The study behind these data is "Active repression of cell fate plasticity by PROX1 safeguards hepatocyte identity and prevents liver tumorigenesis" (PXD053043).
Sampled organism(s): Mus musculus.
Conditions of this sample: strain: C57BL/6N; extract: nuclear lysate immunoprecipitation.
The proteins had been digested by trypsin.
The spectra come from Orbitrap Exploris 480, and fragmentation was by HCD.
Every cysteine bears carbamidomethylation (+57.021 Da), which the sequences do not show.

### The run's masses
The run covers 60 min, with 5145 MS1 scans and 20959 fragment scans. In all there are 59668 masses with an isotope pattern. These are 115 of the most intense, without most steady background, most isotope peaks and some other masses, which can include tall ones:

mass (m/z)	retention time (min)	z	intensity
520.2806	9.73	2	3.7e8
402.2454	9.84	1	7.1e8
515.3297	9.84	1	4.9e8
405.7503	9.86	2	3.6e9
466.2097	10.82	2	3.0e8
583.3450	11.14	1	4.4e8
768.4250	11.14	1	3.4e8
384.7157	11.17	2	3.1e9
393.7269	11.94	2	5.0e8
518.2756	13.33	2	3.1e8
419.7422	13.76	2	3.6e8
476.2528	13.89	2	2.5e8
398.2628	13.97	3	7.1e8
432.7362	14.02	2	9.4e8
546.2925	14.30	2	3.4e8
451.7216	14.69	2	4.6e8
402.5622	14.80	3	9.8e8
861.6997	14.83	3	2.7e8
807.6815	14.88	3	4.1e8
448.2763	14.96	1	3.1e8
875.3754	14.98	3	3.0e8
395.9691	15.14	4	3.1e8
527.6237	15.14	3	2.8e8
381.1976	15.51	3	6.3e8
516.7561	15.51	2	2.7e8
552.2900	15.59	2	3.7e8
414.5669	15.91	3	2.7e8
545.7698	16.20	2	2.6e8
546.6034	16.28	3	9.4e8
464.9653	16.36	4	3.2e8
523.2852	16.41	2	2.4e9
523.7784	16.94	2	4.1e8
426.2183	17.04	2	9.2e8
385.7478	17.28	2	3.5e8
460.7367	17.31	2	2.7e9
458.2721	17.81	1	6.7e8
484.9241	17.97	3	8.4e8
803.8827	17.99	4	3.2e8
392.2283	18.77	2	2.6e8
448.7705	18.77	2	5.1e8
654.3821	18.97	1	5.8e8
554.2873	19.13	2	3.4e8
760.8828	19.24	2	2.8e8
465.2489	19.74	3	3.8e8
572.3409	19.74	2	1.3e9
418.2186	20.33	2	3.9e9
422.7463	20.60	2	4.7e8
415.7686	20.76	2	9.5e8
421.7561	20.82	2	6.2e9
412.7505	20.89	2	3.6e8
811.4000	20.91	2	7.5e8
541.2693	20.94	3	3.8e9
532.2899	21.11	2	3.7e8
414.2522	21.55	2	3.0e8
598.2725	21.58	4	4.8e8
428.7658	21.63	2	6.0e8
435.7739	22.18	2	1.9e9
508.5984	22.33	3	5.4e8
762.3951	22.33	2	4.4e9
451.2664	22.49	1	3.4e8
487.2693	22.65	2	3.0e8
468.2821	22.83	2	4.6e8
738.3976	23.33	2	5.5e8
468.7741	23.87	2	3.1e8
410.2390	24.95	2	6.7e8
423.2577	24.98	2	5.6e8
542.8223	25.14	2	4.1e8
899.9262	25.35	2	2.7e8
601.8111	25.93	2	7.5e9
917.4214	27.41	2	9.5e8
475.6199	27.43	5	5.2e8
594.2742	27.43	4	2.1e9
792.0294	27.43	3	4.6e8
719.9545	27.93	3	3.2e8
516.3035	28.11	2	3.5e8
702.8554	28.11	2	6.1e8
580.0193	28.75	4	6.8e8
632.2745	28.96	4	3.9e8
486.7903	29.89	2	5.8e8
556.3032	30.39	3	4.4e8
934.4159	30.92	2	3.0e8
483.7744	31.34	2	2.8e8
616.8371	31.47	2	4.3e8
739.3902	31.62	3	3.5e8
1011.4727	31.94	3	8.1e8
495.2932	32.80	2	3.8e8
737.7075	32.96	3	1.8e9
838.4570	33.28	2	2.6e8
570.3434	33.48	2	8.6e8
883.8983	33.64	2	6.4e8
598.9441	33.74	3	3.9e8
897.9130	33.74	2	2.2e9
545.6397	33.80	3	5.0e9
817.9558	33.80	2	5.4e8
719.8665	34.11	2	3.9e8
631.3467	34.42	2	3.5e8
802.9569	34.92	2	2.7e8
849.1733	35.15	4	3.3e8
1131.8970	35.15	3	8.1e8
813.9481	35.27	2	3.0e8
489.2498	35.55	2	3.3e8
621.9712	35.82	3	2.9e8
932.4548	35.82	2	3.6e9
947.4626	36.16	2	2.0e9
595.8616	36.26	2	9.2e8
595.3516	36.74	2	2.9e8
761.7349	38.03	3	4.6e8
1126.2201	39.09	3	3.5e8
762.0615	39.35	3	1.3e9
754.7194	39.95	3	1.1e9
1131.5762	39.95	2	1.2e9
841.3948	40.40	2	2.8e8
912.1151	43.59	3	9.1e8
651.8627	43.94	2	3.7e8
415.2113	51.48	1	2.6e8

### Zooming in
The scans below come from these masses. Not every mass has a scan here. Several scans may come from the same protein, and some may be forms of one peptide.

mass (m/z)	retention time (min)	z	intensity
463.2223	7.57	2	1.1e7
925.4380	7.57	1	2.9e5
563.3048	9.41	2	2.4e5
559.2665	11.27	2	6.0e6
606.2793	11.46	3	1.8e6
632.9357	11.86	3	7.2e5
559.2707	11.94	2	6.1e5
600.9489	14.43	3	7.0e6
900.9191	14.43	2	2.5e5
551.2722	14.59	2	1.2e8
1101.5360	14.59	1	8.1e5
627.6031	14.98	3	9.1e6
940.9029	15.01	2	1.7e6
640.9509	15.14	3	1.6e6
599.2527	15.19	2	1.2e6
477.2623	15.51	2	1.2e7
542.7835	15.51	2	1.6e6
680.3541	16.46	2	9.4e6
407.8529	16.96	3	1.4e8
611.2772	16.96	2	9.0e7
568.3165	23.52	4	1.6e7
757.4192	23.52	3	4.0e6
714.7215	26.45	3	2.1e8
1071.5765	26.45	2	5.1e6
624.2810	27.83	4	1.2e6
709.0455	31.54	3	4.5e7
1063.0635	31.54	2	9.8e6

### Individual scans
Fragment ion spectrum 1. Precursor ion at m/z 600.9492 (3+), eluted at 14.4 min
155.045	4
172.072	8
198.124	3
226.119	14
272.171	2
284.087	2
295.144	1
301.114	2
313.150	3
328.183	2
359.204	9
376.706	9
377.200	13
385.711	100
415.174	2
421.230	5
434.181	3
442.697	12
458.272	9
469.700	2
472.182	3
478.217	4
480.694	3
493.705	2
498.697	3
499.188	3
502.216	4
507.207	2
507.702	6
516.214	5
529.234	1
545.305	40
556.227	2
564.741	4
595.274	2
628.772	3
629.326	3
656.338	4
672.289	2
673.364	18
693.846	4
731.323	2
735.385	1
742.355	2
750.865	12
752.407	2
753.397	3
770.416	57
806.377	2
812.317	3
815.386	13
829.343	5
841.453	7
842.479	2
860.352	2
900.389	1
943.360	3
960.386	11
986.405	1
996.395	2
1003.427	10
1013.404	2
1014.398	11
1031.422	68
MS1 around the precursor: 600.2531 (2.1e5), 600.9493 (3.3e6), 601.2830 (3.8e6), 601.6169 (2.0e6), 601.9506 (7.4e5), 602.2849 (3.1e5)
Shortlist:
* GNENEREMAPQSVSPR: 99%
Explained peaks:
y_7++ 385.71
b_9+ 1031.42
y_7+ 770.42
y_5+ 545.31
y_6+ 673.36
internal PQ 226.12
y_7-NH3++ 377.20
y_14++ 815.39
y_13++ 750.87
b_8+ 960.39
b_9-NH3+ 1014.40
a_9+ 1003.43
y_4+ 458.27
y_3+ 359.20
y_7-H2O++ 376.71
b_2+ 172.07
y_8+ 841.45
b_9-NH3++ 507.70
y_8++ 421.23
b_9++ 516.21
b_7+ 829.34
y_12++ 693.85
b_10++ 564.74
y_6-NH3+ 656.34
b_2-NH3+ 155.05
y_11++ 629.33
b_8++ 480.69
internal PQ-CO 198.12
b_8-NH3+ 943.36
b_7-NH3+ 812.32
b_8-NH3++ 472.18
internal PQS 313.15
b_11++ 628.77
y_14-H2O++ 806.38
b_3-NH3+ 284.09
b_3+ 301.11
y_2+ 272.17
y_7-H2O+ 752.41
y_13-NH3++ 742.36
b_7++ 415.17
b_9-H2O+ 1013.40
b_10-NH3++ 556.23
b_12++ 672.29
b_9-H2O++ 507.21
prec-NH3+++ 595.27
y_6-H2O++ 328.18
internal ENER 529.23

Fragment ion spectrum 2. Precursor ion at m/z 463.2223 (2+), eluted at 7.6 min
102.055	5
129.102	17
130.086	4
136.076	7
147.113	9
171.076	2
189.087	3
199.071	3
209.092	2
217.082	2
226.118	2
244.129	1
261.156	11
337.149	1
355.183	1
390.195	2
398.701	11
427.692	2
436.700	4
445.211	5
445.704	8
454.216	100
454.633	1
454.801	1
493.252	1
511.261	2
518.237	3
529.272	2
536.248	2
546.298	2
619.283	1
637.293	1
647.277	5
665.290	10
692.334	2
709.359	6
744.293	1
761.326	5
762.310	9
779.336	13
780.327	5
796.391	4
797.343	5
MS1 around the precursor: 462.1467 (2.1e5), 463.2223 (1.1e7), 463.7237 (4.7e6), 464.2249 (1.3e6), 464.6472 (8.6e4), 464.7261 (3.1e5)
Shortlist:
* ESYRENK: 99%
Explained peaks:
prec-H2O++ 454.22
y_1-H2O+ 129.10
b_6+ 779.34
y_2+ 261.16
y_6++ 398.70
b_5+ 665.29
b_6-NH3+ 762.31
y_1+ 147.11
imm Y 136.08
y_5+ 709.36
a_1+ 102.06
b_6-H2O+ 761.33
b_5-H2O+ 647.28
y_6+ 796.39
y_1-NH3+ 130.09
a_2+ 189.09
b_4-H2O+ 518.24
b_2-H2O+ 199.07
y_5-NH3+ 692.33
b_2+ 217.08
y_3+ 390.20
y_4+ 546.30
y_4-NH3+ 529.27
b_4+ 536.25
y_2-NH3+ 244.13
a_5+ 637.29
y_5++ 355.18

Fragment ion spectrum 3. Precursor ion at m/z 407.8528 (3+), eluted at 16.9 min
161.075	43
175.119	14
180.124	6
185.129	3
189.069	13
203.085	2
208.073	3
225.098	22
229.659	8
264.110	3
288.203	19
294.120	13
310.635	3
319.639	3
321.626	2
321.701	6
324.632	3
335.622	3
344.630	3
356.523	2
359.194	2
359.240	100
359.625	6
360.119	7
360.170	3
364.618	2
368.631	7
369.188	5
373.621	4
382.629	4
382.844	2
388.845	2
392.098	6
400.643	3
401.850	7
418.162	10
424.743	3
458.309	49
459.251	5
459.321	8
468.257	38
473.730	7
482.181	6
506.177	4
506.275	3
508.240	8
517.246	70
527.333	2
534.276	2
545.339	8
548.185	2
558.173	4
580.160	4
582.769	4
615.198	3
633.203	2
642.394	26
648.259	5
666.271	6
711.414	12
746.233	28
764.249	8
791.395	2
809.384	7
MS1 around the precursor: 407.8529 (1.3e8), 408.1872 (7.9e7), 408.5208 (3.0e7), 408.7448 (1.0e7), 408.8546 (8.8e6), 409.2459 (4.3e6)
Shortlist:
* GMSHS[Phospho]PSVALR: 99%
Explained peaks:
y_3+ 359.24
y_9++ 517.25
y_4+ 458.31
a_2+ 161.08
y_9-H3PO4++ 468.26
b_7-H2O+ 746.23
y_6+ 642.39
internal SH 225.10
y_2+ 288.20
y_1+ 175.12
b_2+ 189.07
y_7-H3PO4+ 711.41
y_4++ 229.66
y_5+ 545.34
y_9-H2O++ 508.24
b_7+ 764.25
y_7+ 809.38
y_8++ 473.73
prec-H2O+++ 401.85
b_5-H3PO4+ 482.18
y_3++ 180.12
y_6++ 321.70
internal SHS[Phospho] 392.10
b_7-H3PO4+ 666.27
b_7-H2O++ 373.62
y_10++ 582.77
b_5+ 580.16
b_7++ 382.63
y_8-H3PO4++ 424.74
internal AL 185.13
y_10+++ 388.85
y_5-H2O+ 527.33

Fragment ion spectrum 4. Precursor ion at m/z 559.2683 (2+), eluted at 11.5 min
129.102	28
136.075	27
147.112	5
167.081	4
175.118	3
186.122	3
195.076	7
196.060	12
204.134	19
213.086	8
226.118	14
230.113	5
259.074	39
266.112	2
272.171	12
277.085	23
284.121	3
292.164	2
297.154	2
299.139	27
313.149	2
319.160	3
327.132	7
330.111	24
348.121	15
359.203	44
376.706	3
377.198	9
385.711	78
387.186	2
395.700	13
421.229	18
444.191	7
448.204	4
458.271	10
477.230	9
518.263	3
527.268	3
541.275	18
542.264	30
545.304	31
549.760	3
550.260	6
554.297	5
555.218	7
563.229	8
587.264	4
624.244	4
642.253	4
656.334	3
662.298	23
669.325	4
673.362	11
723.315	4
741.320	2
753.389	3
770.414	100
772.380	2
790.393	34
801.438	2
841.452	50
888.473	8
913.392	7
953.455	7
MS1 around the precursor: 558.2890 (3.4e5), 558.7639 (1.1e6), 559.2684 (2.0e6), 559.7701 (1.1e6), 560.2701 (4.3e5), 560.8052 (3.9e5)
Against scan 1, the neutral mass is about 683.30 Da lighter. Recurring here: that scan's y_3+, y_4+, y_5+, y_6+, y_7+, y_7++, y_8+ and y_8++. Shifted by that mass: scan 1's b_8+ to 277.09 (b_2+ here), b_9+ to 348.12 (b_3+ here).
Shortlist:
* EM[Oxidation]APQSVSPR: 99%
Explained peaks:
y_7+ 770.41
y_7++ 385.71
y_8+ 841.45
y_3+ 359.20
b_2-H2O+ 259.07
y_5+ 545.30
b_3-H2O+ 330.11
b_2+ 277.09
y_8++ 421.23
b_3+ 348.12
internal PQ 226.12
y_2+ 272.17
y_6+ 673.36
y_4+ 458.27
y_7-NH3++ 377.20
b_2-CH4SO+ 213.09
b_5-H2O+ 555.22
internal M[Oxidation]APQ 444.19
prec-H2O++ 550.26
b_6-H2O+ 642.25
y_7-H2O++ 376.71
y_1+ 175.12
b_3-CH4SO+ 284.12
y_7-NH3+ 753.39
y_6-NH3+ 656.33
prec-CH4SO++ 527.27
internal APQ 297.15
b_7-H2O+ 741.32
internal PQS 313.15

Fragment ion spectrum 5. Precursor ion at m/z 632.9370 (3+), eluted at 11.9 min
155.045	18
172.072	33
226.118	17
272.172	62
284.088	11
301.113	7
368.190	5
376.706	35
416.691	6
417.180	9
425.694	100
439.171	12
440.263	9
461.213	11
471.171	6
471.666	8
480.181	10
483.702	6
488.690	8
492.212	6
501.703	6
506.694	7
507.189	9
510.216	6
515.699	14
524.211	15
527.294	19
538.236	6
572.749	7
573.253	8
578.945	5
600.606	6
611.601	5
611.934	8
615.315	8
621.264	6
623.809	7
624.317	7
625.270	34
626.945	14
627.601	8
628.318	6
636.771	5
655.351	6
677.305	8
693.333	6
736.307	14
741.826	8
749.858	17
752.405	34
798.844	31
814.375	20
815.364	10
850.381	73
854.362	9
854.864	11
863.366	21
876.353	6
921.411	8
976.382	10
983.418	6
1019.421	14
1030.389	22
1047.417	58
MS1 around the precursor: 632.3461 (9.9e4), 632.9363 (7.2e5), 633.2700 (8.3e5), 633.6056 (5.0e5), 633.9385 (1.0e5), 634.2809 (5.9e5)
Relative to scan 1, this peptide measures about 95.96 Da heavier. The peaks in common include scan 1's b_2+, b_3+ and y_2+. Shifted by that mass, divided by the ion's charge: scan 1's y_11++ to 677.31, y_12++ to 741.83, y_13++ to 798.84, y_14++ to 863.37.
Shortlist:
* GNENEREM[Oxidation]APQSVS[Phospho]PR: 99%
Explained peaks:
y_7++ 425.69
y_7+ 850.38
y_2+ 272.17
b_9+ 1047.42
y_7-H3PO4++ 376.71
y_5+ 625.27
y_7-H3PO4+ 752.41
b_2+ 172.07
y_13++ 798.84
b_9-NH3+ 1030.39
y_14++ 863.37
y_14-H3PO4++ 814.38
y_5-H3PO4+ 527.29
b_2-NH3+ 155.05
internal PQ 226.12
y_13-H3PO4++ 749.86
b_9++ 524.21
b_9-NH3++ 515.70
y_6-NH3+ 736.31
a_9+ 1019.42
y_3+ 439.17
y_14-NH3++ 854.86
b_3-NH3+ 284.09
y_8++ 461.21
b_8-NH3++ 480.18
b_8+ 976.38
y_4-H3PO4+ 440.26
y_14-H2O++ 854.36
y_7-NH3++ 417.18
b_8++ 488.69
prec-CH4SO+++ isotope 611.93
y_12++ 741.83
y_11++ 677.31
y_8+ 921.41
b_3+ 301.11
b_9-CH4SO+ 983.42
y_7-H2O++ 416.69
y_6-H3PO4+ 655.35
y_4+ 538.24
y_11-H3PO4++ 628.32
prec-CH4SO+++ 611.60
b_11++ 636.77

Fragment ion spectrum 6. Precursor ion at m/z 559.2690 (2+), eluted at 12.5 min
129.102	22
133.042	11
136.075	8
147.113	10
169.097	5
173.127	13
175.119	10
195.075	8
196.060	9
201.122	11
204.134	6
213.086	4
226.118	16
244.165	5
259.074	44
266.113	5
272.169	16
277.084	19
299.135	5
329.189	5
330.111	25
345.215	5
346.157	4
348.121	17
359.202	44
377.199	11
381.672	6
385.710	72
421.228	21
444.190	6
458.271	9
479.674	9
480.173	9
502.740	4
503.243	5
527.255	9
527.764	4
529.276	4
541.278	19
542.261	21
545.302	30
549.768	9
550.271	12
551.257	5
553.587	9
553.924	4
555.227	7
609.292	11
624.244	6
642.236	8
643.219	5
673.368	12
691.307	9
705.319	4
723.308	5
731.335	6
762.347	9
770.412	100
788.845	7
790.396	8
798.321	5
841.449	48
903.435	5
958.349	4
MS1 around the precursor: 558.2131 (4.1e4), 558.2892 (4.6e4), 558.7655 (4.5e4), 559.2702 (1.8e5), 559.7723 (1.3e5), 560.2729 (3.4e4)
Same precursor as scan 4. Recurring here: scan 4's y_2+, y_3+, y_4+, y_5+, y_7+, y_7++, y_8+ and y_8++.
Shortlist:
* EM[Oxidation]APQSVSPR: 99%
Explained peaks:
y_7+ 770.41
y_7++ 385.71
y_8+ 841.45
b_2-H2O+ 259.07
y_3+ 359.20
y_5+ 545.30
b_3-H2O+ 330.11
y_8++ 421.23
b_2+ 277.08
b_3+ 348.12
y_2+ 272.17
internal PQ 226.12
y_7-NH3++ 377.20
y_1+ 175.12
y_4+ 458.27
internal M[Oxidation]APQ 444.19
internal AP 169.10
b_2-CH4SO+ 213.09

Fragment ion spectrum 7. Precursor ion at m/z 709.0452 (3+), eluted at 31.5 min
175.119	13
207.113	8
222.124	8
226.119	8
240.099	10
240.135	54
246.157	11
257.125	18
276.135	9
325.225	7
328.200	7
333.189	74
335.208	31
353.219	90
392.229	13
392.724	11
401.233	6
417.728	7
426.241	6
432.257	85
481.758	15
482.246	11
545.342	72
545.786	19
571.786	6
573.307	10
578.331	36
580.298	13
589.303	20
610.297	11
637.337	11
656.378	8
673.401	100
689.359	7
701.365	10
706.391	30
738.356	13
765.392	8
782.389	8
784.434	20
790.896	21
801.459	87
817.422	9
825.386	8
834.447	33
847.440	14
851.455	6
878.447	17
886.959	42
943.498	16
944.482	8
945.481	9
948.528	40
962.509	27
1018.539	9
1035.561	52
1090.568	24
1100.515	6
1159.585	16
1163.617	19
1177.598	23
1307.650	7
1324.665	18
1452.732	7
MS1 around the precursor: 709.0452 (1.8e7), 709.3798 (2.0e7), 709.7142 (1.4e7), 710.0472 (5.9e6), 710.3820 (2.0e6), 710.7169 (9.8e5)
Shortlist:
* [Gln->pyro-Glu]-QKLPQQQQQSFQQLVSAR: 99%
Explained peaks:
y_6+ 673.40
b_3+ 353.22
y_7+ 801.46
y_4+ 432.26
y_3+ 333.19
y_5+ 545.34
b_2+ 240.14
y_9+ 1035.56
y_15++ 886.96
y_8+ 948.53
b_5+ 578.33
b_7+ 834.45
b_3-H2O+ 335.21
b_6+ 706.39
b_8+ 962.51
b_9+ 1090.57
b_10+ 1177.60
b_13++ 790.90
y_7-NH3+ 784.43
b_10++ 589.30
b_9++ 545.79
y_10+ 1163.62
b_11+ 1324.67
internal QQ 257.13
y_15-NH3++ 878.45
b_10-H2O+ 1159.59
y_16++ 943.50
b_8++ 481.76
b_14++ 847.44
b_10-H2O++ 580.30
internal PQQQQQ 738.36
y_7-H2O++ 392.23
y_1+ 175.12
y_11-H2O++ 637.34
y_2+ 246.16
internal PQQQQ 610.30
y_7-NH3++ 392.72
y_10-H2O++ 573.31
y_12-H2O++ 701.37
y_9-NH3+ 1018.54
internal FQ 276.14
b_7-NH3+ 817.42
b_8-NH3+ 945.48
y_13-H2O++ 765.39
b_13-NH3++ 782.39
b_2-H2O+ 222.12
y_6-NH3+ 656.38
internal PQ 226.12
b_6-NH3+ 689.36
b_12+ 1452.73
a_3+ 325.23
b_11-NH3+ 1307.65
b_7++ 417.73
y_6-H2O++ 328.20
y_7++ 401.23

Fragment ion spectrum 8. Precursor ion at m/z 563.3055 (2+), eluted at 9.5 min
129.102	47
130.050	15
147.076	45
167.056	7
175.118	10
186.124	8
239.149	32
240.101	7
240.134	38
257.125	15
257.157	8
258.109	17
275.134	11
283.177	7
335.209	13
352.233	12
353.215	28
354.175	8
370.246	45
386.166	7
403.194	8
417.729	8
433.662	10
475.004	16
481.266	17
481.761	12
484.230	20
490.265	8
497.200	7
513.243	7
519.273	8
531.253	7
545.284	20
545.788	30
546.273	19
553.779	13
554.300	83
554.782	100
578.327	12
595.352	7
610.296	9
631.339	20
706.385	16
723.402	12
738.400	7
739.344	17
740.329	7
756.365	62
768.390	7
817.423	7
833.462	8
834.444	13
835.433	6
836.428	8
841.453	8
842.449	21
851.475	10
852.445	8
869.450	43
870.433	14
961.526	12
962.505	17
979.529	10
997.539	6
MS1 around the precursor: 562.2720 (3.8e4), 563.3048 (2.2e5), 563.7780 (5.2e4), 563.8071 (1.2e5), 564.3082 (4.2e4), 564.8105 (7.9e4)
Shortlist:
* QKLPQQQQQ: 99%
Explained peaks:
prec-NH3++ 554.78
prec-H2O++ 554.30
y_6+ 756.37
y_1+ 147.08
b_3+ 370.25
y_7+ 869.45
b_2-NH3+ 240.13
b_2-H2O+ 239.15
b_3-NH3+ 353.22
y_2-NH3+ 258.11
y_6-NH3+ 739.34
b_8-NH3+ 962.51
b_8-H2O++ 481.27
b_6-NH3+ 706.39
y_1-NH3+ 130.05
y_2-H2O+ 257.13
b_7-NH3+ 834.44
b_3-H2O+ 352.23
b_6+ 723.40
b_5-NH3+ 578.33
b_8-NH3++ 481.76
b_8-H2O+ 961.53
y_2+ 275.13
b_7+ 851.48
b_8+ 979.53
internal PQQQQ 610.30
b_8++ 490.27
y_3+ 403.19
b_7-NH3++ 417.73
internal PQQ 354.18
b_2+ 257.16
b_7-H2O+ 833.46
y_4+ 531.25
y_4-H2O+ 513.24
b_5+ 595.35
y_3-NH3+ 386.17
y_8+ 997.54

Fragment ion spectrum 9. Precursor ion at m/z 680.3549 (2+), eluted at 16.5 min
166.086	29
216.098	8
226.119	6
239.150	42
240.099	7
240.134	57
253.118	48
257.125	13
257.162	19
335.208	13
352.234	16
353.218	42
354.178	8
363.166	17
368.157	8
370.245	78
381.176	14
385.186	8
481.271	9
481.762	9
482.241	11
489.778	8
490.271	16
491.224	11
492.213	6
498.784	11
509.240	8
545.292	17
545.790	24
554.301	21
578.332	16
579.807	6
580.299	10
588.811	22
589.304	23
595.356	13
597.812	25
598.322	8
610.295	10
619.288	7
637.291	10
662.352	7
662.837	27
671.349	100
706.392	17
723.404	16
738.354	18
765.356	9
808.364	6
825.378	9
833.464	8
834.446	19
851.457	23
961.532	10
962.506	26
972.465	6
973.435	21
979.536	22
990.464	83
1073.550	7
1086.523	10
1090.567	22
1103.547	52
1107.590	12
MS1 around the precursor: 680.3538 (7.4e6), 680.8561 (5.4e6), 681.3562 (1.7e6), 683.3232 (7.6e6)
Compared with scan 8, the neutral mass is about 234.10 Da heavier. Shared peaks include scan 8's b_2+, b_3+, b_5+, b_6+, b_7+, b_8+ and b_8++. Moved by the same mass: that scan's y_1+ to 381.18 (y_3+ here), y_2+ to 509.24 (y_4+ here), y_3+ to 637.29 (y_5+ here), y_4+ to 765.36 (y_6+ here), y_6+ to 990.46 (y_8+ here).
Shortlist:
* QKLPQQQQQSF: 99%
Explained peaks:
prec-H2O++ 671.35
y_8+ 990.46
b_3+ 370.25
b_2-NH3+ 240.13
y_9+ 1103.55
y_2+ 253.12
b_2-H2O+ 239.15
b_3-NH3+ 353.22
y_1+ 166.09
b_8-NH3+ 962.51
b_10++ 597.81
b_9-NH3++ 545.79
b_7+ 851.46
b_10-NH3++ 589.30
b_9-NH3+ 1090.57
b_10-H2O++ 588.81
b_8+ 979.54
b_9++ 554.30
y_8-NH3+ 973.44
b_2+ 257.16
b_7-NH3+ 834.45
internal PQQQQQ 738.35
b_6-NH3+ 706.39
b_9-H2O++ 545.29
y_3-H2O+ 363.17
b_3-H2O+ 352.23
b_5-NH3+ 578.33
b_8++ 490.27
b_6+ 723.40
y_3+ 381.18
b_5+ 595.36
internal QQ 257.13
b_9+ 1107.59
y_4-H2O+ 491.22
internal PQQQQ 610.30
b_8-H2O+ 961.53
y_9-NH3+ 1086.52
y_5+ 637.29
y_6+ 765.36
b_8-H2O++ 481.27
b_8-NH3++ 481.76
internal QQQ 385.19
y_4+ 509.24
internal QS 216.10
b_7-H2O+ 833.46
internal PQQ 354.18
y_5-H2O+ 619.29
internal PQ 226.12
y_4-NH3+ 492.21
y_8-H2O+ 972.47

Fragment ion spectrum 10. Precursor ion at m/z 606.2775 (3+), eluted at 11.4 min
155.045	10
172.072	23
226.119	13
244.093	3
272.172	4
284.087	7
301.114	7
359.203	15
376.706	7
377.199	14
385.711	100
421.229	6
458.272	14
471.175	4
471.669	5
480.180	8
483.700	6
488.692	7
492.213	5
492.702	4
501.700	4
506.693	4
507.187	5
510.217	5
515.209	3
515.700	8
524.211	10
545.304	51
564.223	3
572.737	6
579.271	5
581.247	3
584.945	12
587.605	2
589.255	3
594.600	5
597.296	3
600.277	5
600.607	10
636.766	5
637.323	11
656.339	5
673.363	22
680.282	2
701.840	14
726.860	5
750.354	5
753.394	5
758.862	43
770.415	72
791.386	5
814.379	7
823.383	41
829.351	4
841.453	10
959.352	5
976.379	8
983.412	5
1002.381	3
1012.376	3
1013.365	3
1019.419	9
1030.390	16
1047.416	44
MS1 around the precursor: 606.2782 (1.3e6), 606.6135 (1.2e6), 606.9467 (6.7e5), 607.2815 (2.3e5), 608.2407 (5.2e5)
Relative to scan 1, the neutral mass is about 15.98 Da heavier. Shared peaks include scan 1's y_3+, y_4+, y_5+, y_6+, y_7+, y_7++, y_8+ and y_8++. Moved by the same mass, divided by the ion's charge: that scan's b_8+ to 976.38, b_8++ to 488.69, b_9+ to 1047.42, b_9++ to 524.21, b_10++ to 572.74.
Shortlist:
* GNENEREM[Oxidation]APQSVSPR: 99%
Explained peaks:
y_7++ 385.71
y_7+ 770.42
y_5+ 545.30
b_9+ 1047.42
y_13++ 758.86
y_14++ 823.38
b_2+ 172.07
y_6+ 673.36
b_9-NH3+ 1030.39
y_3+ 359.20
y_12++ 701.84
y_4+ 458.27
y_7-NH3++ 377.20
internal PQ 226.12
prec-CH4SO+++ 584.95
y_11++ 637.32
b_2-NH3+ 155.05
b_9++ 524.21
prec-NH3+++ 600.61
y_8+ 841.45
a_9+ 1019.42
b_8-NH3++ 480.18
b_9-NH3++ 515.70
b_8+ 976.38
y_7-H2O++ 376.71
y_14-H2O++ 814.38
b_3-NH3+ 284.09
b_3+ 301.11
b_8++ 488.69
y_8++ 421.23
b_10++ 572.74
b_11++ 636.77
y_14-CH4SO++ 791.39
y_6-NH3+ 656.34
y_7-NH3+ 753.39
b_8-NH3+ 959.35
y_13-CH4SO++ 726.86
y_13-NH3++ 750.35
prec-H2O+++ 600.28
b_9-CH4SO+ 983.41
b_7+ 829.35
y_2+ 272.17
internal NE 244.09
b_9-H2O++ 515.21
b_10-NH3++ 564.22
b_12++ 680.28

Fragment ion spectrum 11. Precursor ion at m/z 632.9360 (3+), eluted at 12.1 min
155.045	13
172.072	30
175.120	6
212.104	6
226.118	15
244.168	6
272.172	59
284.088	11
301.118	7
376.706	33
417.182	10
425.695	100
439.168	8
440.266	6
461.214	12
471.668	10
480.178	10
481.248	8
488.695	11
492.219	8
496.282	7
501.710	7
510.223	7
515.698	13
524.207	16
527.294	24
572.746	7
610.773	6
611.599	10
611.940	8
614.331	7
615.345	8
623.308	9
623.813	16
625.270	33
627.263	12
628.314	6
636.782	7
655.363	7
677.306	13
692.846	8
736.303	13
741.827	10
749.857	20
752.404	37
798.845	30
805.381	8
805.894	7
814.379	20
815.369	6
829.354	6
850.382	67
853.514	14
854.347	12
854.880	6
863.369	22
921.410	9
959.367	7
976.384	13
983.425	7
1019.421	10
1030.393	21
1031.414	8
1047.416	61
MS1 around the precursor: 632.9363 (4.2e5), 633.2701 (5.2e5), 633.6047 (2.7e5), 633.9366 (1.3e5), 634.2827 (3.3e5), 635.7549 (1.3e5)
The same precursor as scan 5 and at about the same time. Shared peaks include scan 5's y_7+, y_7++, y_8+, y_8++, y_11++, y_12++, y_13++ and y_14++.
Shortlist:
* GNENEREM[Oxidation]APQSVS[Phospho]PR: 99%
Explained peaks:
y_7++ 425.70
y_7+ 850.38
b_9+ 1047.42
y_2+ 272.17
y_7-H3PO4+ 752.40
y_7-H3PO4++ 376.71
y_5+ 625.27
b_2+ 172.07
y_13++ 798.85
y_5-H3PO4+ 527.29
y_14++ 863.37
b_9-NH3+ 1030.39
y_13-H3PO4++ 749.86
y_14-H3PO4++ 814.38
b_9++ 524.21
internal PQ 226.12
y_6-NH3+ 736.30
b_9-NH3++ 515.70
b_8+ 976.38
b_2-NH3+ 155.05
y_11++ 677.31
y_8++ 461.21
prec-NH3+++ 627.26
b_3-NH3+ 284.09
b_8++ 488.70
a_9+ 1019.42
b_8-NH3++ 480.18
prec-CH4SO+++ 611.60
y_12++ 741.83
y_7-NH3++ 417.18
y_8+ 921.41
y_3+ 439.17
y_12-H3PO4++ 692.85
b_3+ 301.12
b_8-NH3+ 959.37
b_9-CH4SO+ 983.43
b_10++ 572.75
y_6-H3PO4+ 655.36
y_1+ 175.12
b_7+ 829.35
y_11-H3PO4++ 628.31
y_4-H3PO4+ 440.27

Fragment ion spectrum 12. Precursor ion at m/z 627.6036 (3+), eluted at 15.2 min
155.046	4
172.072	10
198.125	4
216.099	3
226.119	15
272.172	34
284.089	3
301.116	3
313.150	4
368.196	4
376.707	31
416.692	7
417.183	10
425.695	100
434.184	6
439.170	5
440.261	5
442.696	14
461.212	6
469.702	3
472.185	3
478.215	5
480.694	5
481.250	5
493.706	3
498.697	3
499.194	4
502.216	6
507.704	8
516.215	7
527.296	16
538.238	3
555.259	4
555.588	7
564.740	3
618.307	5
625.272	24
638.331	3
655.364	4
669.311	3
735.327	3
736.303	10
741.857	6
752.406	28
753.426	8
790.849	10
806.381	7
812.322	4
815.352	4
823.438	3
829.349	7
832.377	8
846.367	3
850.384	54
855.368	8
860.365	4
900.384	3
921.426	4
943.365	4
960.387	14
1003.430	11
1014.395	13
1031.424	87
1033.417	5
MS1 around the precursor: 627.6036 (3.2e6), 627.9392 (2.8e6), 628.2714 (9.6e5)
Compared with scan 11, the neutral mass is about 16.00 Da lighter. Shared peaks include scan 11's b_7+, y_2+, y_3+, y_5+, y_7+, y_7++, y_8+ and y_8++. Moved by the same mass, divided by the ion's charge: scan 11's b_8+ to 960.39, b_8++ to 480.69, b_9+ to 1031.42, b_9++ to 516.22, b_10++ to 564.74.
Shortlist:
* GNENEREMAPQSVS[Phospho]PR: 99%
Explained peaks:
y_7++ 425.70
b_9+ 1031.42
y_7+ 850.38
y_2+ 272.17
y_7-H3PO4++ 376.71
y_7-H3PO4+ 752.41
y_5+ 625.27
y_5-H3PO4+ 527.30
internal PQ 226.12
b_8+ 960.39
b_9-NH3+ 1014.40
a_9+ 1003.43
b_2+ 172.07
y_6-NH3+ 736.30
y_13++ 790.85
y_7-NH3++ 417.18
y_7-H2O+ 832.38
y_14++ 855.37
b_9-NH3++ 507.70
y_14-H3PO4++ 806.38
b_9++ 516.22
b_7+ 829.35
y_7-H2O++ 416.69
y_13-H3PO4++ 741.86
y_8++ 461.21
b_8++ 480.69
y_3+ 439.17
y_4-H3PO4+ 440.26
b_2-NH3+ 155.05
internal PQS 313.15
b_8-NH3+ 943.37
b_7-NH3+ 812.32
internal PQ-CO 198.13
y_8+ 921.43
internal QS 216.10
y_14-H2O++ 846.37
y_4+ 538.24
y_11++ 669.31
b_3+ 301.12
b_3-NH3+ 284.09
b_8-NH3++ 472.19
b_10++ 564.74
y_6-H2O+ 735.33
y_8-H3PO4+ 823.44

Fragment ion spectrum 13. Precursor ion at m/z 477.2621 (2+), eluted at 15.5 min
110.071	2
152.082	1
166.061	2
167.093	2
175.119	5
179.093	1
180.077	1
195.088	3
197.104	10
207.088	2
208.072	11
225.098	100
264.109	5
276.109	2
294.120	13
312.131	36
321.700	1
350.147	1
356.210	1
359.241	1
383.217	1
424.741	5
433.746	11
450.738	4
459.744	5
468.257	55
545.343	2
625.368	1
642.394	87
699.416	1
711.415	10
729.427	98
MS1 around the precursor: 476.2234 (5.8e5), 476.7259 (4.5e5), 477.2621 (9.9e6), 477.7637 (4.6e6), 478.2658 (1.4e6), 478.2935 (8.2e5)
Compared with scan 3, the neutral mass is about 268.03 Da lighter. The peaks in common include scan 3's y_1+, y_3+, y_5+, y_6+ and y_6++. Moved by the same mass: that scan's b_5+ to 312.13 (b_3+ here).
Shortlist:
* SHSPSVALR: 99%
Explained peaks:
b_2+ 225.10
y_7+ 729.43
y_6+ 642.39
prec-H2O++ 468.26
b_3+ 312.13
b_3-H2O+ 294.12
y_8++ 433.75
y_7-H2O+ 711.42
a_2+ 197.10
y_8-H2O++ 424.74
y_1+ 175.12
imm H 110.07
b_2-H2O+ 207.09
y_5+ 545.34
y_6++ 321.70
y_7-H2O++ 356.21
y_3+ 359.24
y_6-NH3+ 625.37

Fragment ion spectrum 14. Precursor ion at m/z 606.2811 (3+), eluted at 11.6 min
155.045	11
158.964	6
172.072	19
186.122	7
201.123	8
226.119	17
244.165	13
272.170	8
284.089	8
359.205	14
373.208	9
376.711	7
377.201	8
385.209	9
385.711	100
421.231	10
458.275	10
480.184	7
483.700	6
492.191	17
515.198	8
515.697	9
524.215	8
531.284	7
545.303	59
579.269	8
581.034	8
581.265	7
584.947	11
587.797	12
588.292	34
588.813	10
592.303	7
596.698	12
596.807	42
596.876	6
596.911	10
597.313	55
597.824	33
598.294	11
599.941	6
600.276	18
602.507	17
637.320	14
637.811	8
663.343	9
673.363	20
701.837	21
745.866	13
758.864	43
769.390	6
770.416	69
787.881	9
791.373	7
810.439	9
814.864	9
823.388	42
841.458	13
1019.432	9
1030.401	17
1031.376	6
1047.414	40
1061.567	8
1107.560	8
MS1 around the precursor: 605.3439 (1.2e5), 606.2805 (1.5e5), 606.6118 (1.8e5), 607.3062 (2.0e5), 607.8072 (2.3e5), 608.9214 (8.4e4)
Same precursor as scan 10 and at about the same time. The peaks in common include that scan's y_7+, y_7++, y_8+, y_8++, y_11++, y_12++, y_13++ and y_14++.
Shortlist:
* GNENEREM[Oxidation]APQSVSPR: 99%
Explained peaks:
y_7++ 385.71
y_7+ 770.42
y_5+ 545.30
y_13++ 758.86
y_14++ 823.39
b_9+ 1047.41
y_12++ 701.84
y_6+ 673.36
b_2+ 172.07
prec-H2O+++ 600.28
b_9-NH3+ 1030.40
internal PQ 226.12
y_11++ 637.32
y_3+ 359.21
y_8+ 841.46
b_2-NH3+ 155.05
prec-CH4SO+++ 584.95
y_4+ 458.28
y_8++ 421.23
y_14-NH3++ 814.86
b_9-NH3++ 515.70
y_7-NH3++ 377.20
b_3-NH3+ 284.09
b_9-H2O++ 515.20
b_9++ 524.22
y_2+ 272.17
b_8-NH3++ 480.18
y_7-H2O++ 376.71

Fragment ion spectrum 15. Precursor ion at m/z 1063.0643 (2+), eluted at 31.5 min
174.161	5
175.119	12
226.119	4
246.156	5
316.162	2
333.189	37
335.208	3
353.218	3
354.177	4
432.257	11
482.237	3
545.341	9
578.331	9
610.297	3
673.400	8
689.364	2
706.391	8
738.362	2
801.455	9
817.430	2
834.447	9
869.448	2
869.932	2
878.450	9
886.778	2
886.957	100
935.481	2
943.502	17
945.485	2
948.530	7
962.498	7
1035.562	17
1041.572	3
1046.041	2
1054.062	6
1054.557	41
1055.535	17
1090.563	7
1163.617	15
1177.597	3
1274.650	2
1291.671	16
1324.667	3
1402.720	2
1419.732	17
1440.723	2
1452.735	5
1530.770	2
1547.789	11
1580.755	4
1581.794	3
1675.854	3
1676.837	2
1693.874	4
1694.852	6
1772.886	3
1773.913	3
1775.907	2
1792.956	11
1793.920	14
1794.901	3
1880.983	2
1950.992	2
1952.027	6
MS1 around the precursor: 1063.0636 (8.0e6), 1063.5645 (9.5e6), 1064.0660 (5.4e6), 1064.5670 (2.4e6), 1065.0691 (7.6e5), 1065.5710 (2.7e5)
The same neutral mass as scan 7, in a different charge state and at about the same time. The peaks in common include that scan's y_5+, y_6+, y_7+, y_8+, y_9+, y_10+, y_15++ and y_16++.
Shortlist:
* [Gln->pyro-Glu]-QKLPQQQQQSFQQLVSAR: 99%
Explained peaks:
y_15++ 886.96
prec-NH3++ 1054.56
y_3+ 333.19
y_12+ 1419.73
y_16++ 943.50
y_9+ 1035.56
y_11+ 1291.67
y_10+ 1163.62
y_1+ 175.12
y_13+ 1547.79
y_4+ 432.26
b_15+ 1792.96
y_7+ 801.46
y_15-NH3++ 878.45
b_7+ 834.45
b_5+ 578.33
y_5+ 545.34
y_6+ 673.40
b_6+ 706.39
b_9+ 1090.56
b_8+ 962.50
y_8+ 948.53
prec-H2O++ 1054.06
y_2+ 246.16
b_12+ 1452.74
internal PQ 226.12
b_14+ 1693.87
internal PQQ 354.18
y_15+ 1772.89
b_11+ 1324.67
b_3+ 353.22
y_14+ 1675.85
b_3-H2O+ 335.21
internal PQQQ 482.24
b_10+ 1177.60
internal PQQQQ 610.30
b_15-NH3+ 1775.91
b_14-NH3+ 1676.84
b_7-NH3+ 817.43
b_6-NH3+ 689.36
y_13-NH3+ 1530.77
b_17+ 1950.99
y_11-NH3+ 1274.65
b_8-NH3+ 945.49
y_12-NH3+ 1402.72
y_3-NH3+ 316.16

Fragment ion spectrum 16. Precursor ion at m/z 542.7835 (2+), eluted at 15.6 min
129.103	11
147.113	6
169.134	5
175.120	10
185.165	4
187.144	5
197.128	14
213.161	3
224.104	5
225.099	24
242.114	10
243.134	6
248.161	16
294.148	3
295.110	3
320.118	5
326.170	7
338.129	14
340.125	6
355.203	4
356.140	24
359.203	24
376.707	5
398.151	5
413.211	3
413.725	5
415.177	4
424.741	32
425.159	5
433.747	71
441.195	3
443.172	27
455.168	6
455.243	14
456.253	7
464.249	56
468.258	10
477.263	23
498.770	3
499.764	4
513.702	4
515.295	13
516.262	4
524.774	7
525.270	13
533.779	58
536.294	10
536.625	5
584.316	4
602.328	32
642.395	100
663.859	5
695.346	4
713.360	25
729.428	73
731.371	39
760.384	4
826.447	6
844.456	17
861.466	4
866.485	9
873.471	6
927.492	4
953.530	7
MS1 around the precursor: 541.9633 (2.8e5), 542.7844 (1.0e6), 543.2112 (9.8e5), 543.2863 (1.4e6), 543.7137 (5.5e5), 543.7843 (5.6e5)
Compared with scan 13, this peptide measures about 131.04 Da heavier. The two peak together, so the shorter may have broken off the longer in the ion source. Shared peaks include scan 13's y_1+, y_6+, y_7+ and y_8++. Moved by the same mass: scan 13's b_2+ to 356.14 (b_3+ here), b_3+ to 443.17 (b_4+ here).
Shortlist:
* MSHSPSVALR: 99%
Explained peaks:
y_6+ 642.40
y_7+ 729.43
y_8++ 433.75
prec-H2O++ 533.78
y_8-H2O++ 424.74
b_4+ 443.17
internal SH 225.10
b_3+ 356.14
y_9++ 477.26
b_3-H2O+ 338.13
y_9-H2O++ 468.26
y_1+ 175.12
y_8+ 866.49
b_4-H2O+ 425.16
a_4+ 415.18

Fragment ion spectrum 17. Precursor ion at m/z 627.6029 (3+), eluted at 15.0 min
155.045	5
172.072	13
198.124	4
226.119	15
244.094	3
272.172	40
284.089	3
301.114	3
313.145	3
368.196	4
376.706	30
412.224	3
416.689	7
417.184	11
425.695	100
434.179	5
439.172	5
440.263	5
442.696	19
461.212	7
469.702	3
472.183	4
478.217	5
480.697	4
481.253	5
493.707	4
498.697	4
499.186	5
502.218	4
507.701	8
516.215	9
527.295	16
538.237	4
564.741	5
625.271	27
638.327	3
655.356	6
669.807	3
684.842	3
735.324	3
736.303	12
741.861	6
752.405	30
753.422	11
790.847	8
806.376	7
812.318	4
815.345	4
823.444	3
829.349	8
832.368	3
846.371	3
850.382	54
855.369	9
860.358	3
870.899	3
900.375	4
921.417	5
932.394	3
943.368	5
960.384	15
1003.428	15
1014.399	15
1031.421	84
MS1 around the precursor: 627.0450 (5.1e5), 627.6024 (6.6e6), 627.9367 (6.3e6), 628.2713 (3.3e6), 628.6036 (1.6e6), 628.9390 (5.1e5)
The same precursor as scan 12 and at about the same time. The peaks in common include that scan's y_4+, y_5+, y_7+, y_7++, y_8+, y_8++, y_13++ and y_14++.
Shortlist:
* GNENEREMAPQSVS[Phospho]PR: 99%
Explained peaks:
y_7++ 425.70
b_9+ 1031.42
y_7+ 850.38
y_2+ 272.17
y_7-H3PO4+ 752.41
y_7-H3PO4++ 376.71
y_5+ 625.27
y_5-H3PO4+ 527.30
b_9-NH3+ 1014.40
b_8+ 960.38
internal PQ 226.12
a_9+ 1003.43
b_2+ 172.07
y_6-NH3+ 736.30
y_7-NH3++ 417.18
b_9++ 516.22
y_14++ 855.37
b_9-NH3++ 507.70
b_7+ 829.35
y_13++ 790.85
y_14-H3PO4++ 806.38
y_8++ 461.21
y_7-H2O++ 416.69
y_13-H3PO4++ 741.86
y_6-H3PO4+ 655.36
y_4-H3PO4+ 440.26
y_8+ 921.42
b_10++ 564.74
y_3+ 439.17
b_2-NH3+ 155.05
b_8-NH3++ 472.18
b_8++ 480.70
b_7-NH3+ 812.32
internal PQ-CO 198.12
y_4+ 538.24
y_6-H2O+ 735.32
y_7-H2O+ 832.37
y_14-H2O++ 846.37
b_3-NH3+ 284.09
y_12-H3PO4++ 684.84
y_8-H3PO4+ 823.44
a_8+ 932.39
b_3+ 301.11
y_8-H3PO4++ 412.22
internal NE 244.09

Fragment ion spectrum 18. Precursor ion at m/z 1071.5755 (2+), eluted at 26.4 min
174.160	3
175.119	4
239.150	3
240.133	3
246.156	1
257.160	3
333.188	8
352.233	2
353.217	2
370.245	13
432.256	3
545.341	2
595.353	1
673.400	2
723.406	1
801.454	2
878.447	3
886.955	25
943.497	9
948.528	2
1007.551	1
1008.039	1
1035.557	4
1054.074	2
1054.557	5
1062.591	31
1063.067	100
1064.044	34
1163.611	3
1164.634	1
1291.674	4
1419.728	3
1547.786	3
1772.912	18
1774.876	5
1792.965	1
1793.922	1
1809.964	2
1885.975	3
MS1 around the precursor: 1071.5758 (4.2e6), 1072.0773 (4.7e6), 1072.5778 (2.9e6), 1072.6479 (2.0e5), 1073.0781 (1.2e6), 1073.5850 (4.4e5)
Against scan 15, this peptide measures about 17.02 Da heavier. Shared peaks include scan 15's y_9+, y_10+, y_11+, y_12+, y_13+, y_15+, y_15++ and y_16++. Moved by the same mass: scan 15's b_3+ to 370.25, b_5+ to 595.35, b_6+ to 723.41, b_15+ to 1809.96.
Shortlist:
* QKLPQQQQQSFQQLVSAR: 99%
Explained peaks:
prec-NH3++ 1063.07
y_15++ 886.96
y_15+ 1772.91
b_3+ 370.25
y_16++ 943.50
y_3+ 333.19
y_9+ 1035.56
y_11+ 1291.67
y_1+ 175.12
y_12+ 1419.73
b_2+ 257.16
y_10+ 1163.61
b_2-NH3+ 240.13
b_2-H2O+ 239.15
y_4+ 432.26
y_16+ 1885.98
y_15-NH3++ 878.45
y_13+ 1547.79
b_3-H2O+ 352.23
b_15+ 1809.96
y_5+ 545.34
y_7+ 801.45
b_3-NH3+ 353.22
y_6+ 673.40
y_8+ 948.53
y_17++ 1007.55
y_2+ 246.16
b_6+ 723.41
b_5+ 595.35

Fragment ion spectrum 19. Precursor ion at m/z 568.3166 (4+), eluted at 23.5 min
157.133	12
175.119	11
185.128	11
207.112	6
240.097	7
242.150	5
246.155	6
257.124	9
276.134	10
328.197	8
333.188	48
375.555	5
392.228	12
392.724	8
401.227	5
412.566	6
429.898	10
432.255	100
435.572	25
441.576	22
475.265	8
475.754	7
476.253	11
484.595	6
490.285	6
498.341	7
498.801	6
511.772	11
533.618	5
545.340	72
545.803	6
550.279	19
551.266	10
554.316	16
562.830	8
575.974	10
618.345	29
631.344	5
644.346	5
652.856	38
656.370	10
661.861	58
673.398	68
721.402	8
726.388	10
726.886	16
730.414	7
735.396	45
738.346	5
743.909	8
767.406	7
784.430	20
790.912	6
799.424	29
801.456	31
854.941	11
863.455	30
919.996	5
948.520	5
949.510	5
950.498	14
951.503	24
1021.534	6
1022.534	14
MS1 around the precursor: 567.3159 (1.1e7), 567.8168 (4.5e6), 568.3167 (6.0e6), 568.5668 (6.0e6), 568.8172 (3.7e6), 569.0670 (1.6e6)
Against scan 18, the neutral mass is about 128.10 Da heavier. Shared peaks include that scan's y_1+, y_2+, y_3+, y_4+, y_5+, y_6+, y_7+ and y_8+. Shifted by that mass: scan 18's b_3+ to 498.34 (b_4+ here).
Shortlist:
* KQKLPQQQQQSFQQLVSAR: 99%
Explained peaks:
y_4+ 432.26
y_5+ 545.34
y_6+ 673.40
b_11++ 661.86
y_3+ 333.19
b_12++ 735.40
b_11-H2O++ 652.86
y_7+ 801.46
b_14++ 863.46
b_13++ 799.42
b_10++ 618.35
b_11+++ 441.58
y_7-NH3+ 784.43
b_12-NH3++ 726.89
b_9++ 554.32
y_7-H2O++ 392.23
b_14-NH3++ 854.94
y_1+ 175.12
internal FQ 276.13
y_6-NH3+ 656.37
b_12-H2O++ 726.39
b_14+++ 575.97
internal QQ 257.12
y_6-H2O++ 328.20
b_4+ 498.34
b_10+++ 412.57
b_8++ 490.29
b_13-NH3++ 790.91
b_9-NH3++ 545.80
y_2+ 246.16
b_15++ 920.00
y_8+ 948.52
internal QL 242.15
internal PQQQQQ 738.35

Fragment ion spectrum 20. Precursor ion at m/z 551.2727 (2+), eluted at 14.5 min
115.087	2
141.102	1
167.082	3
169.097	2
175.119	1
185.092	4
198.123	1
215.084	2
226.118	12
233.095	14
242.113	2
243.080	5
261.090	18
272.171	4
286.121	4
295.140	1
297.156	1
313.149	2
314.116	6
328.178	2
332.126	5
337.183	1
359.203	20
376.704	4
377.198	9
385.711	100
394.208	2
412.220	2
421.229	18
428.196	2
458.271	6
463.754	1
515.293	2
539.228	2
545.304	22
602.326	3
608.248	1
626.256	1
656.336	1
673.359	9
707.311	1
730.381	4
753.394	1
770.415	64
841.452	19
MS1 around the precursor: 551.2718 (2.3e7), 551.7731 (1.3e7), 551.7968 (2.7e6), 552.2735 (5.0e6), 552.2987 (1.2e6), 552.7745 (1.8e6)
Relative to scan 4, the neutral mass is about 15.99 Da lighter. The peaks in common include that scan's y_3+, y_4+, y_5+, y_6+, y_7+, y_7++, y_8+ and y_8++. Shifted by that mass: that scan's b_2+ to 261.09, b_3+ to 332.13.
Shortlist:
* EMAPQSVSPR: 99%
Explained peaks:
y_7++ 385.71
y_7+ 770.42
y_5+ 545.30
y_3+ 359.20
y_8+ 841.45
y_8++ 421.23
b_2+ 261.09
a_2+ 233.10
internal PQ 226.12
y_6+ 673.36
y_7-NH3++ 377.20
b_3-H2O+ 314.12
y_4+ 458.27
b_2-H2O+ 243.08
b_3+ 332.13
y_2+ 272.17
internal SP 185.09
y_7-H2O++ 376.70
internal SP-H2O 167.08
internal PQS 313.15
y_6-H2O++ 328.18
internal MAPQ 428.20
b_5-H2O+ 539.23
y_8-H2O++ 412.22
internal AP 169.10
internal AP-CO 141.10
internal PQ-CO 198.12
y_6-NH3+ 656.34
b_6-H2O+ 626.26
y_7-NH3+ 753.39
internal APQ 297.16
y_1+ 175.12
internal PQS-H2O 295.14
y_6++ 337.18

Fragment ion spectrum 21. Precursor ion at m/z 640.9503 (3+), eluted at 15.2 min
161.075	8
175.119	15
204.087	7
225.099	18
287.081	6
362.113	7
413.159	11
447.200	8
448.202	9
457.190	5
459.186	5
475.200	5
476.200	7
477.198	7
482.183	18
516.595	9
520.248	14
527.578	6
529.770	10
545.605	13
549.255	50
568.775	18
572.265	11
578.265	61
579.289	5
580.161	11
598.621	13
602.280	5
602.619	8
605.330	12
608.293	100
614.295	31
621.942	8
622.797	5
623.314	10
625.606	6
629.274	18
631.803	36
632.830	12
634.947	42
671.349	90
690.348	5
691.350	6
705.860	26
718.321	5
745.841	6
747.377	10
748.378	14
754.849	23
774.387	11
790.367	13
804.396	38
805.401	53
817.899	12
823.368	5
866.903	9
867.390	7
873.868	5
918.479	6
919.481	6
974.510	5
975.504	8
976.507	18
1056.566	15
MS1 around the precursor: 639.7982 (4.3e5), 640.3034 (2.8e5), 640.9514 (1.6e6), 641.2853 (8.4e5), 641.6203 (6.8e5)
Against scan 3, this peptide measures about 699.29 Da heavier. Recurring here: that scan's b_5+ and y_1+. Moved by the same mass, divided by the ion's charge: that scan's y_3++ to 529.77 (y_9++ here), y_6++ to 671.35 (y_12++ here), y_8++ to 823.37 (y_14++ here), y_9++ to 866.90 (y_15++ here), y_10+++ to 621.94 (y_16+++ here).
Shortlist:
* GMSHS[Phospho]PSVALRGNENER: 90%
Explained peaks:
prec-H3PO4+++ 608.29
y_12++ 671.35
y_15+++ 578.27
y_14+++ 549.26
prec-H2O+++ 634.95
y_13-H3PO4++ 705.86
y_13++ 754.85
b_5-H3PO4+ 482.18
y_1+ 175.12
y_15-H3PO4++ 817.90
b_4+ 413.16
b_5+ 580.16
y_14-H3PO4++ 774.39
y_9++ 529.77
y_15++ 866.90
y_16+++ 621.94
a_2+ 161.08
y_13-H2O++ 745.84
y_14++ 823.37
b_11++ 602.28
b_16++ 873.87
y_6+ 718.32

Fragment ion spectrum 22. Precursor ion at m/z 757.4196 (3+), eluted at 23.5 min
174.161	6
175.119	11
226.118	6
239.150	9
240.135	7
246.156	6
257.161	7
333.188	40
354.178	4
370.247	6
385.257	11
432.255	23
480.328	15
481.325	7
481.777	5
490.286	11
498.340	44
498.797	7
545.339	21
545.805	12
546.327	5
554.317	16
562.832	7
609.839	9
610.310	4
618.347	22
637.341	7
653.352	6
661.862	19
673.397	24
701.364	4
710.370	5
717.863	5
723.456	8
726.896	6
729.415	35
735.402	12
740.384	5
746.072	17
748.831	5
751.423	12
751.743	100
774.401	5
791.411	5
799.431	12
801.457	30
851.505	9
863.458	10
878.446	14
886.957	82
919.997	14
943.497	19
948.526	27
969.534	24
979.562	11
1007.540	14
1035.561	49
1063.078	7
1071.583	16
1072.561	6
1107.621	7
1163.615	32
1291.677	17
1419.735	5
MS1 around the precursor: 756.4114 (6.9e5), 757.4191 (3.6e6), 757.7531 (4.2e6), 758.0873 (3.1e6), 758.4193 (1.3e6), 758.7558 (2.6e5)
The same neutral mass as scan 19, in a different charge state and at about the same time. The peaks in common include that scan's y_1+, y_2+, y_3+, y_4+, y_5+, y_6+, y_7+ and y_8+.
Shortlist:
* KQKLPQQQQQSFQQLVSAR: 99%
Explained peaks:
prec-NH3+++ 751.74
y_15++ 886.96
y_9+ 1035.56
b_4+ 498.34
y_3+ 333.19
y_10+ 1163.62
y_7+ 801.46
y_8+ 948.53
b_16++ 969.53
y_6+ 673.40
y_4+ 432.26
b_10++ 618.35
y_5+ 545.34
y_16++ 943.50
b_11++ 661.86
y_11+ 1291.68
b_9++ 554.32
y_18++ 1071.58
b_4-H2O+ 480.33
y_15-NH3++ 878.45
y_17++ 1007.54
b_15++ 920.00
prec-H2O+++ 751.42
b_13++ 799.43
b_12++ 735.40
b_9-NH3++ 545.81
b_3+ 385.26
b_8++ 490.29
y_1+ 175.12
b_8+ 979.56
b_14++ 863.46
b_7+ 851.51
b_10-NH3++ 609.84
b_2-H2O+ 239.15
b_6+ 723.46
b_2-NH3+ 240.14
b_9+ 1107.62
b_2+ 257.16
y_11-H2O++ 637.34
internal PQ 226.12
y_2+ 246.16
internal QKL 370.25
b_11-NH3++ 653.35
y_12+ 1419.74
b_8-NH3++ 481.78
y_12++ 710.37
y_13++ 774.40
y_12-H2O++ 701.36
internal PQQ 354.18

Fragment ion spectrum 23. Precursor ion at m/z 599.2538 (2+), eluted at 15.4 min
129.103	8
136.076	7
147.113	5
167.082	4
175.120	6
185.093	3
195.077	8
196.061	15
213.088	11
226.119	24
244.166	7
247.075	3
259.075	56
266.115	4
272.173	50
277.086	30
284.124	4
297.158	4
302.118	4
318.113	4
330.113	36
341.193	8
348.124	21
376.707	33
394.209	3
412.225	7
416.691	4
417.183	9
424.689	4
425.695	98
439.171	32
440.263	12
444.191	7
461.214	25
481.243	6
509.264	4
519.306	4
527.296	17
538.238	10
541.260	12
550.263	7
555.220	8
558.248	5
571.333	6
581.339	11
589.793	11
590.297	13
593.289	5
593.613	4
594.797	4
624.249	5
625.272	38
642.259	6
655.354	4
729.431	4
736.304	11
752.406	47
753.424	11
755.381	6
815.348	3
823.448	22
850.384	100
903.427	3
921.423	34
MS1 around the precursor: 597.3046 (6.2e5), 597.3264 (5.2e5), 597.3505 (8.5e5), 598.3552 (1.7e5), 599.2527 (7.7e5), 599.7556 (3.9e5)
Relative to scan 6, this peptide measures about 79.97 Da heavier. Shared peaks include that scan's b_2+, b_3+, y_1+ and y_2+. Shifted by that mass, divided by the ion's charge: that scan's y_3+ to 439.17, y_4+ to 538.24, y_5+ to 625.27, y_7+ to 850.38, y_7++ to 425.70.
Shortlist:
* EM[Oxidation]APQSVS[Phospho]PR: 99%
Explained peaks:
y_7+ 850.38
y_7++ 425.70
b_2-H2O+ 259.08
y_2+ 272.17
y_7-H3PO4+ 752.41
y_5+ 625.27
b_3-H2O+ 330.11
y_8+ 921.42
y_7-H3PO4++ 376.71
y_3+ 439.17
b_2+ 277.09
y_8++ 461.21
internal PQ 226.12
y_8-H3PO4+ 823.45
b_3+ 348.12
y_5-H3PO4+ 527.30
y_4-H3PO4+ 440.26
y_6-NH3+ 736.30
b_2-CH4SO+ 213.09
y_4+ 538.24
y_7-NH3++ 417.18
y_3-H3PO4+ 341.19
b_5-H2O+ 555.22
prec-H3PO4++ 550.26
internal M[Oxidation]APQ 444.19
y_8-H3PO4++ 412.23
y_1+ 175.12
b_6-H2O+ 642.26
b_3-CH4SO+ 284.12
internal APQ 297.16
y_6-H3PO4+ 655.35
y_7-H2O++ 416.69

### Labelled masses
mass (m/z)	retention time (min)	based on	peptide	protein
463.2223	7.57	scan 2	ESYRENK	Prox1
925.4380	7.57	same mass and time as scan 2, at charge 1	ESYRENK	Prox1
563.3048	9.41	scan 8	QKLPQQQQQ	Prox1
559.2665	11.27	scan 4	EM[Oxidation]APQSVSPR	Prox1
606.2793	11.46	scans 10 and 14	GNENEREM[Oxidation]APQSVSPR	Prox1
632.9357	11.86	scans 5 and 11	GNENEREM[Oxidation]APQSVS[Phospho]PR	Prox1
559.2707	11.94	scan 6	EM[Oxidation]APQSVSPR	Prox1
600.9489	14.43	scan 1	GNENEREMAPQSVSPR	Prox1
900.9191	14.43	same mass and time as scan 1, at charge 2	GNENEREMAPQSVSPR	Prox1
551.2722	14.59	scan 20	EMAPQSVSPR	Prox1
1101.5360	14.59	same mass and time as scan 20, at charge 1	EMAPQSVSPR	Prox1
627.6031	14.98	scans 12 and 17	GNENEREMAPQSVS[Phospho]PR	Prox1
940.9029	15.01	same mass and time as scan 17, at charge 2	GNENEREMAPQSVS[Phospho]PR	Prox1
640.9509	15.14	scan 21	GMSHS[Phospho]PSVALRGNENER	Prox1
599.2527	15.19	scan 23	EM[Oxidation]APQSVS[Phospho]PR	Prox1
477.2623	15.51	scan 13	SHSPSVALR	Prox1
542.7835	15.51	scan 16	MSHSPSVALR	Prox1
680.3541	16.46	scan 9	QKLPQQQQQSF	Prox1
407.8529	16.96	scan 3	GMSHS[Phospho]PSVALR	Prox1
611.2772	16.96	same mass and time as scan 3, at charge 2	GMSHS[Phospho]PSVALR	Prox1
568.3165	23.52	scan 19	KQKLPQQQQQSFQQLVSAR	Prox1
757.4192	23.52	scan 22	KQKLPQQQQQSFQQLVSAR	Prox1
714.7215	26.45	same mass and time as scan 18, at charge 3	QKLPQQQQQSFQQLVSAR	Prox1
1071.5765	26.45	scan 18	QKLPQQQQQSFQQLVSAR	Prox1
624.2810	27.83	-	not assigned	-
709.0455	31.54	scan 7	[Gln->pyro-Glu]-QKLPQQQQQSFQQLVSAR	Prox1
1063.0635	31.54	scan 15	[Gln->pyro-Glu]-QKLPQQQQQSFQQLVSAR	Prox1

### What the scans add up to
- Scans 1, 2, 3, 4, 5, 6, 7, 8, 9, 10, 11, 12, 13, 14, 15, 16, 17, 18, 19, 20, 21, 22 and 23: 11 peptides of Prospero homeobox protein 1 (Prox1, P48437). These scans cover residues 175-208 and 210-228 of its 737 residues.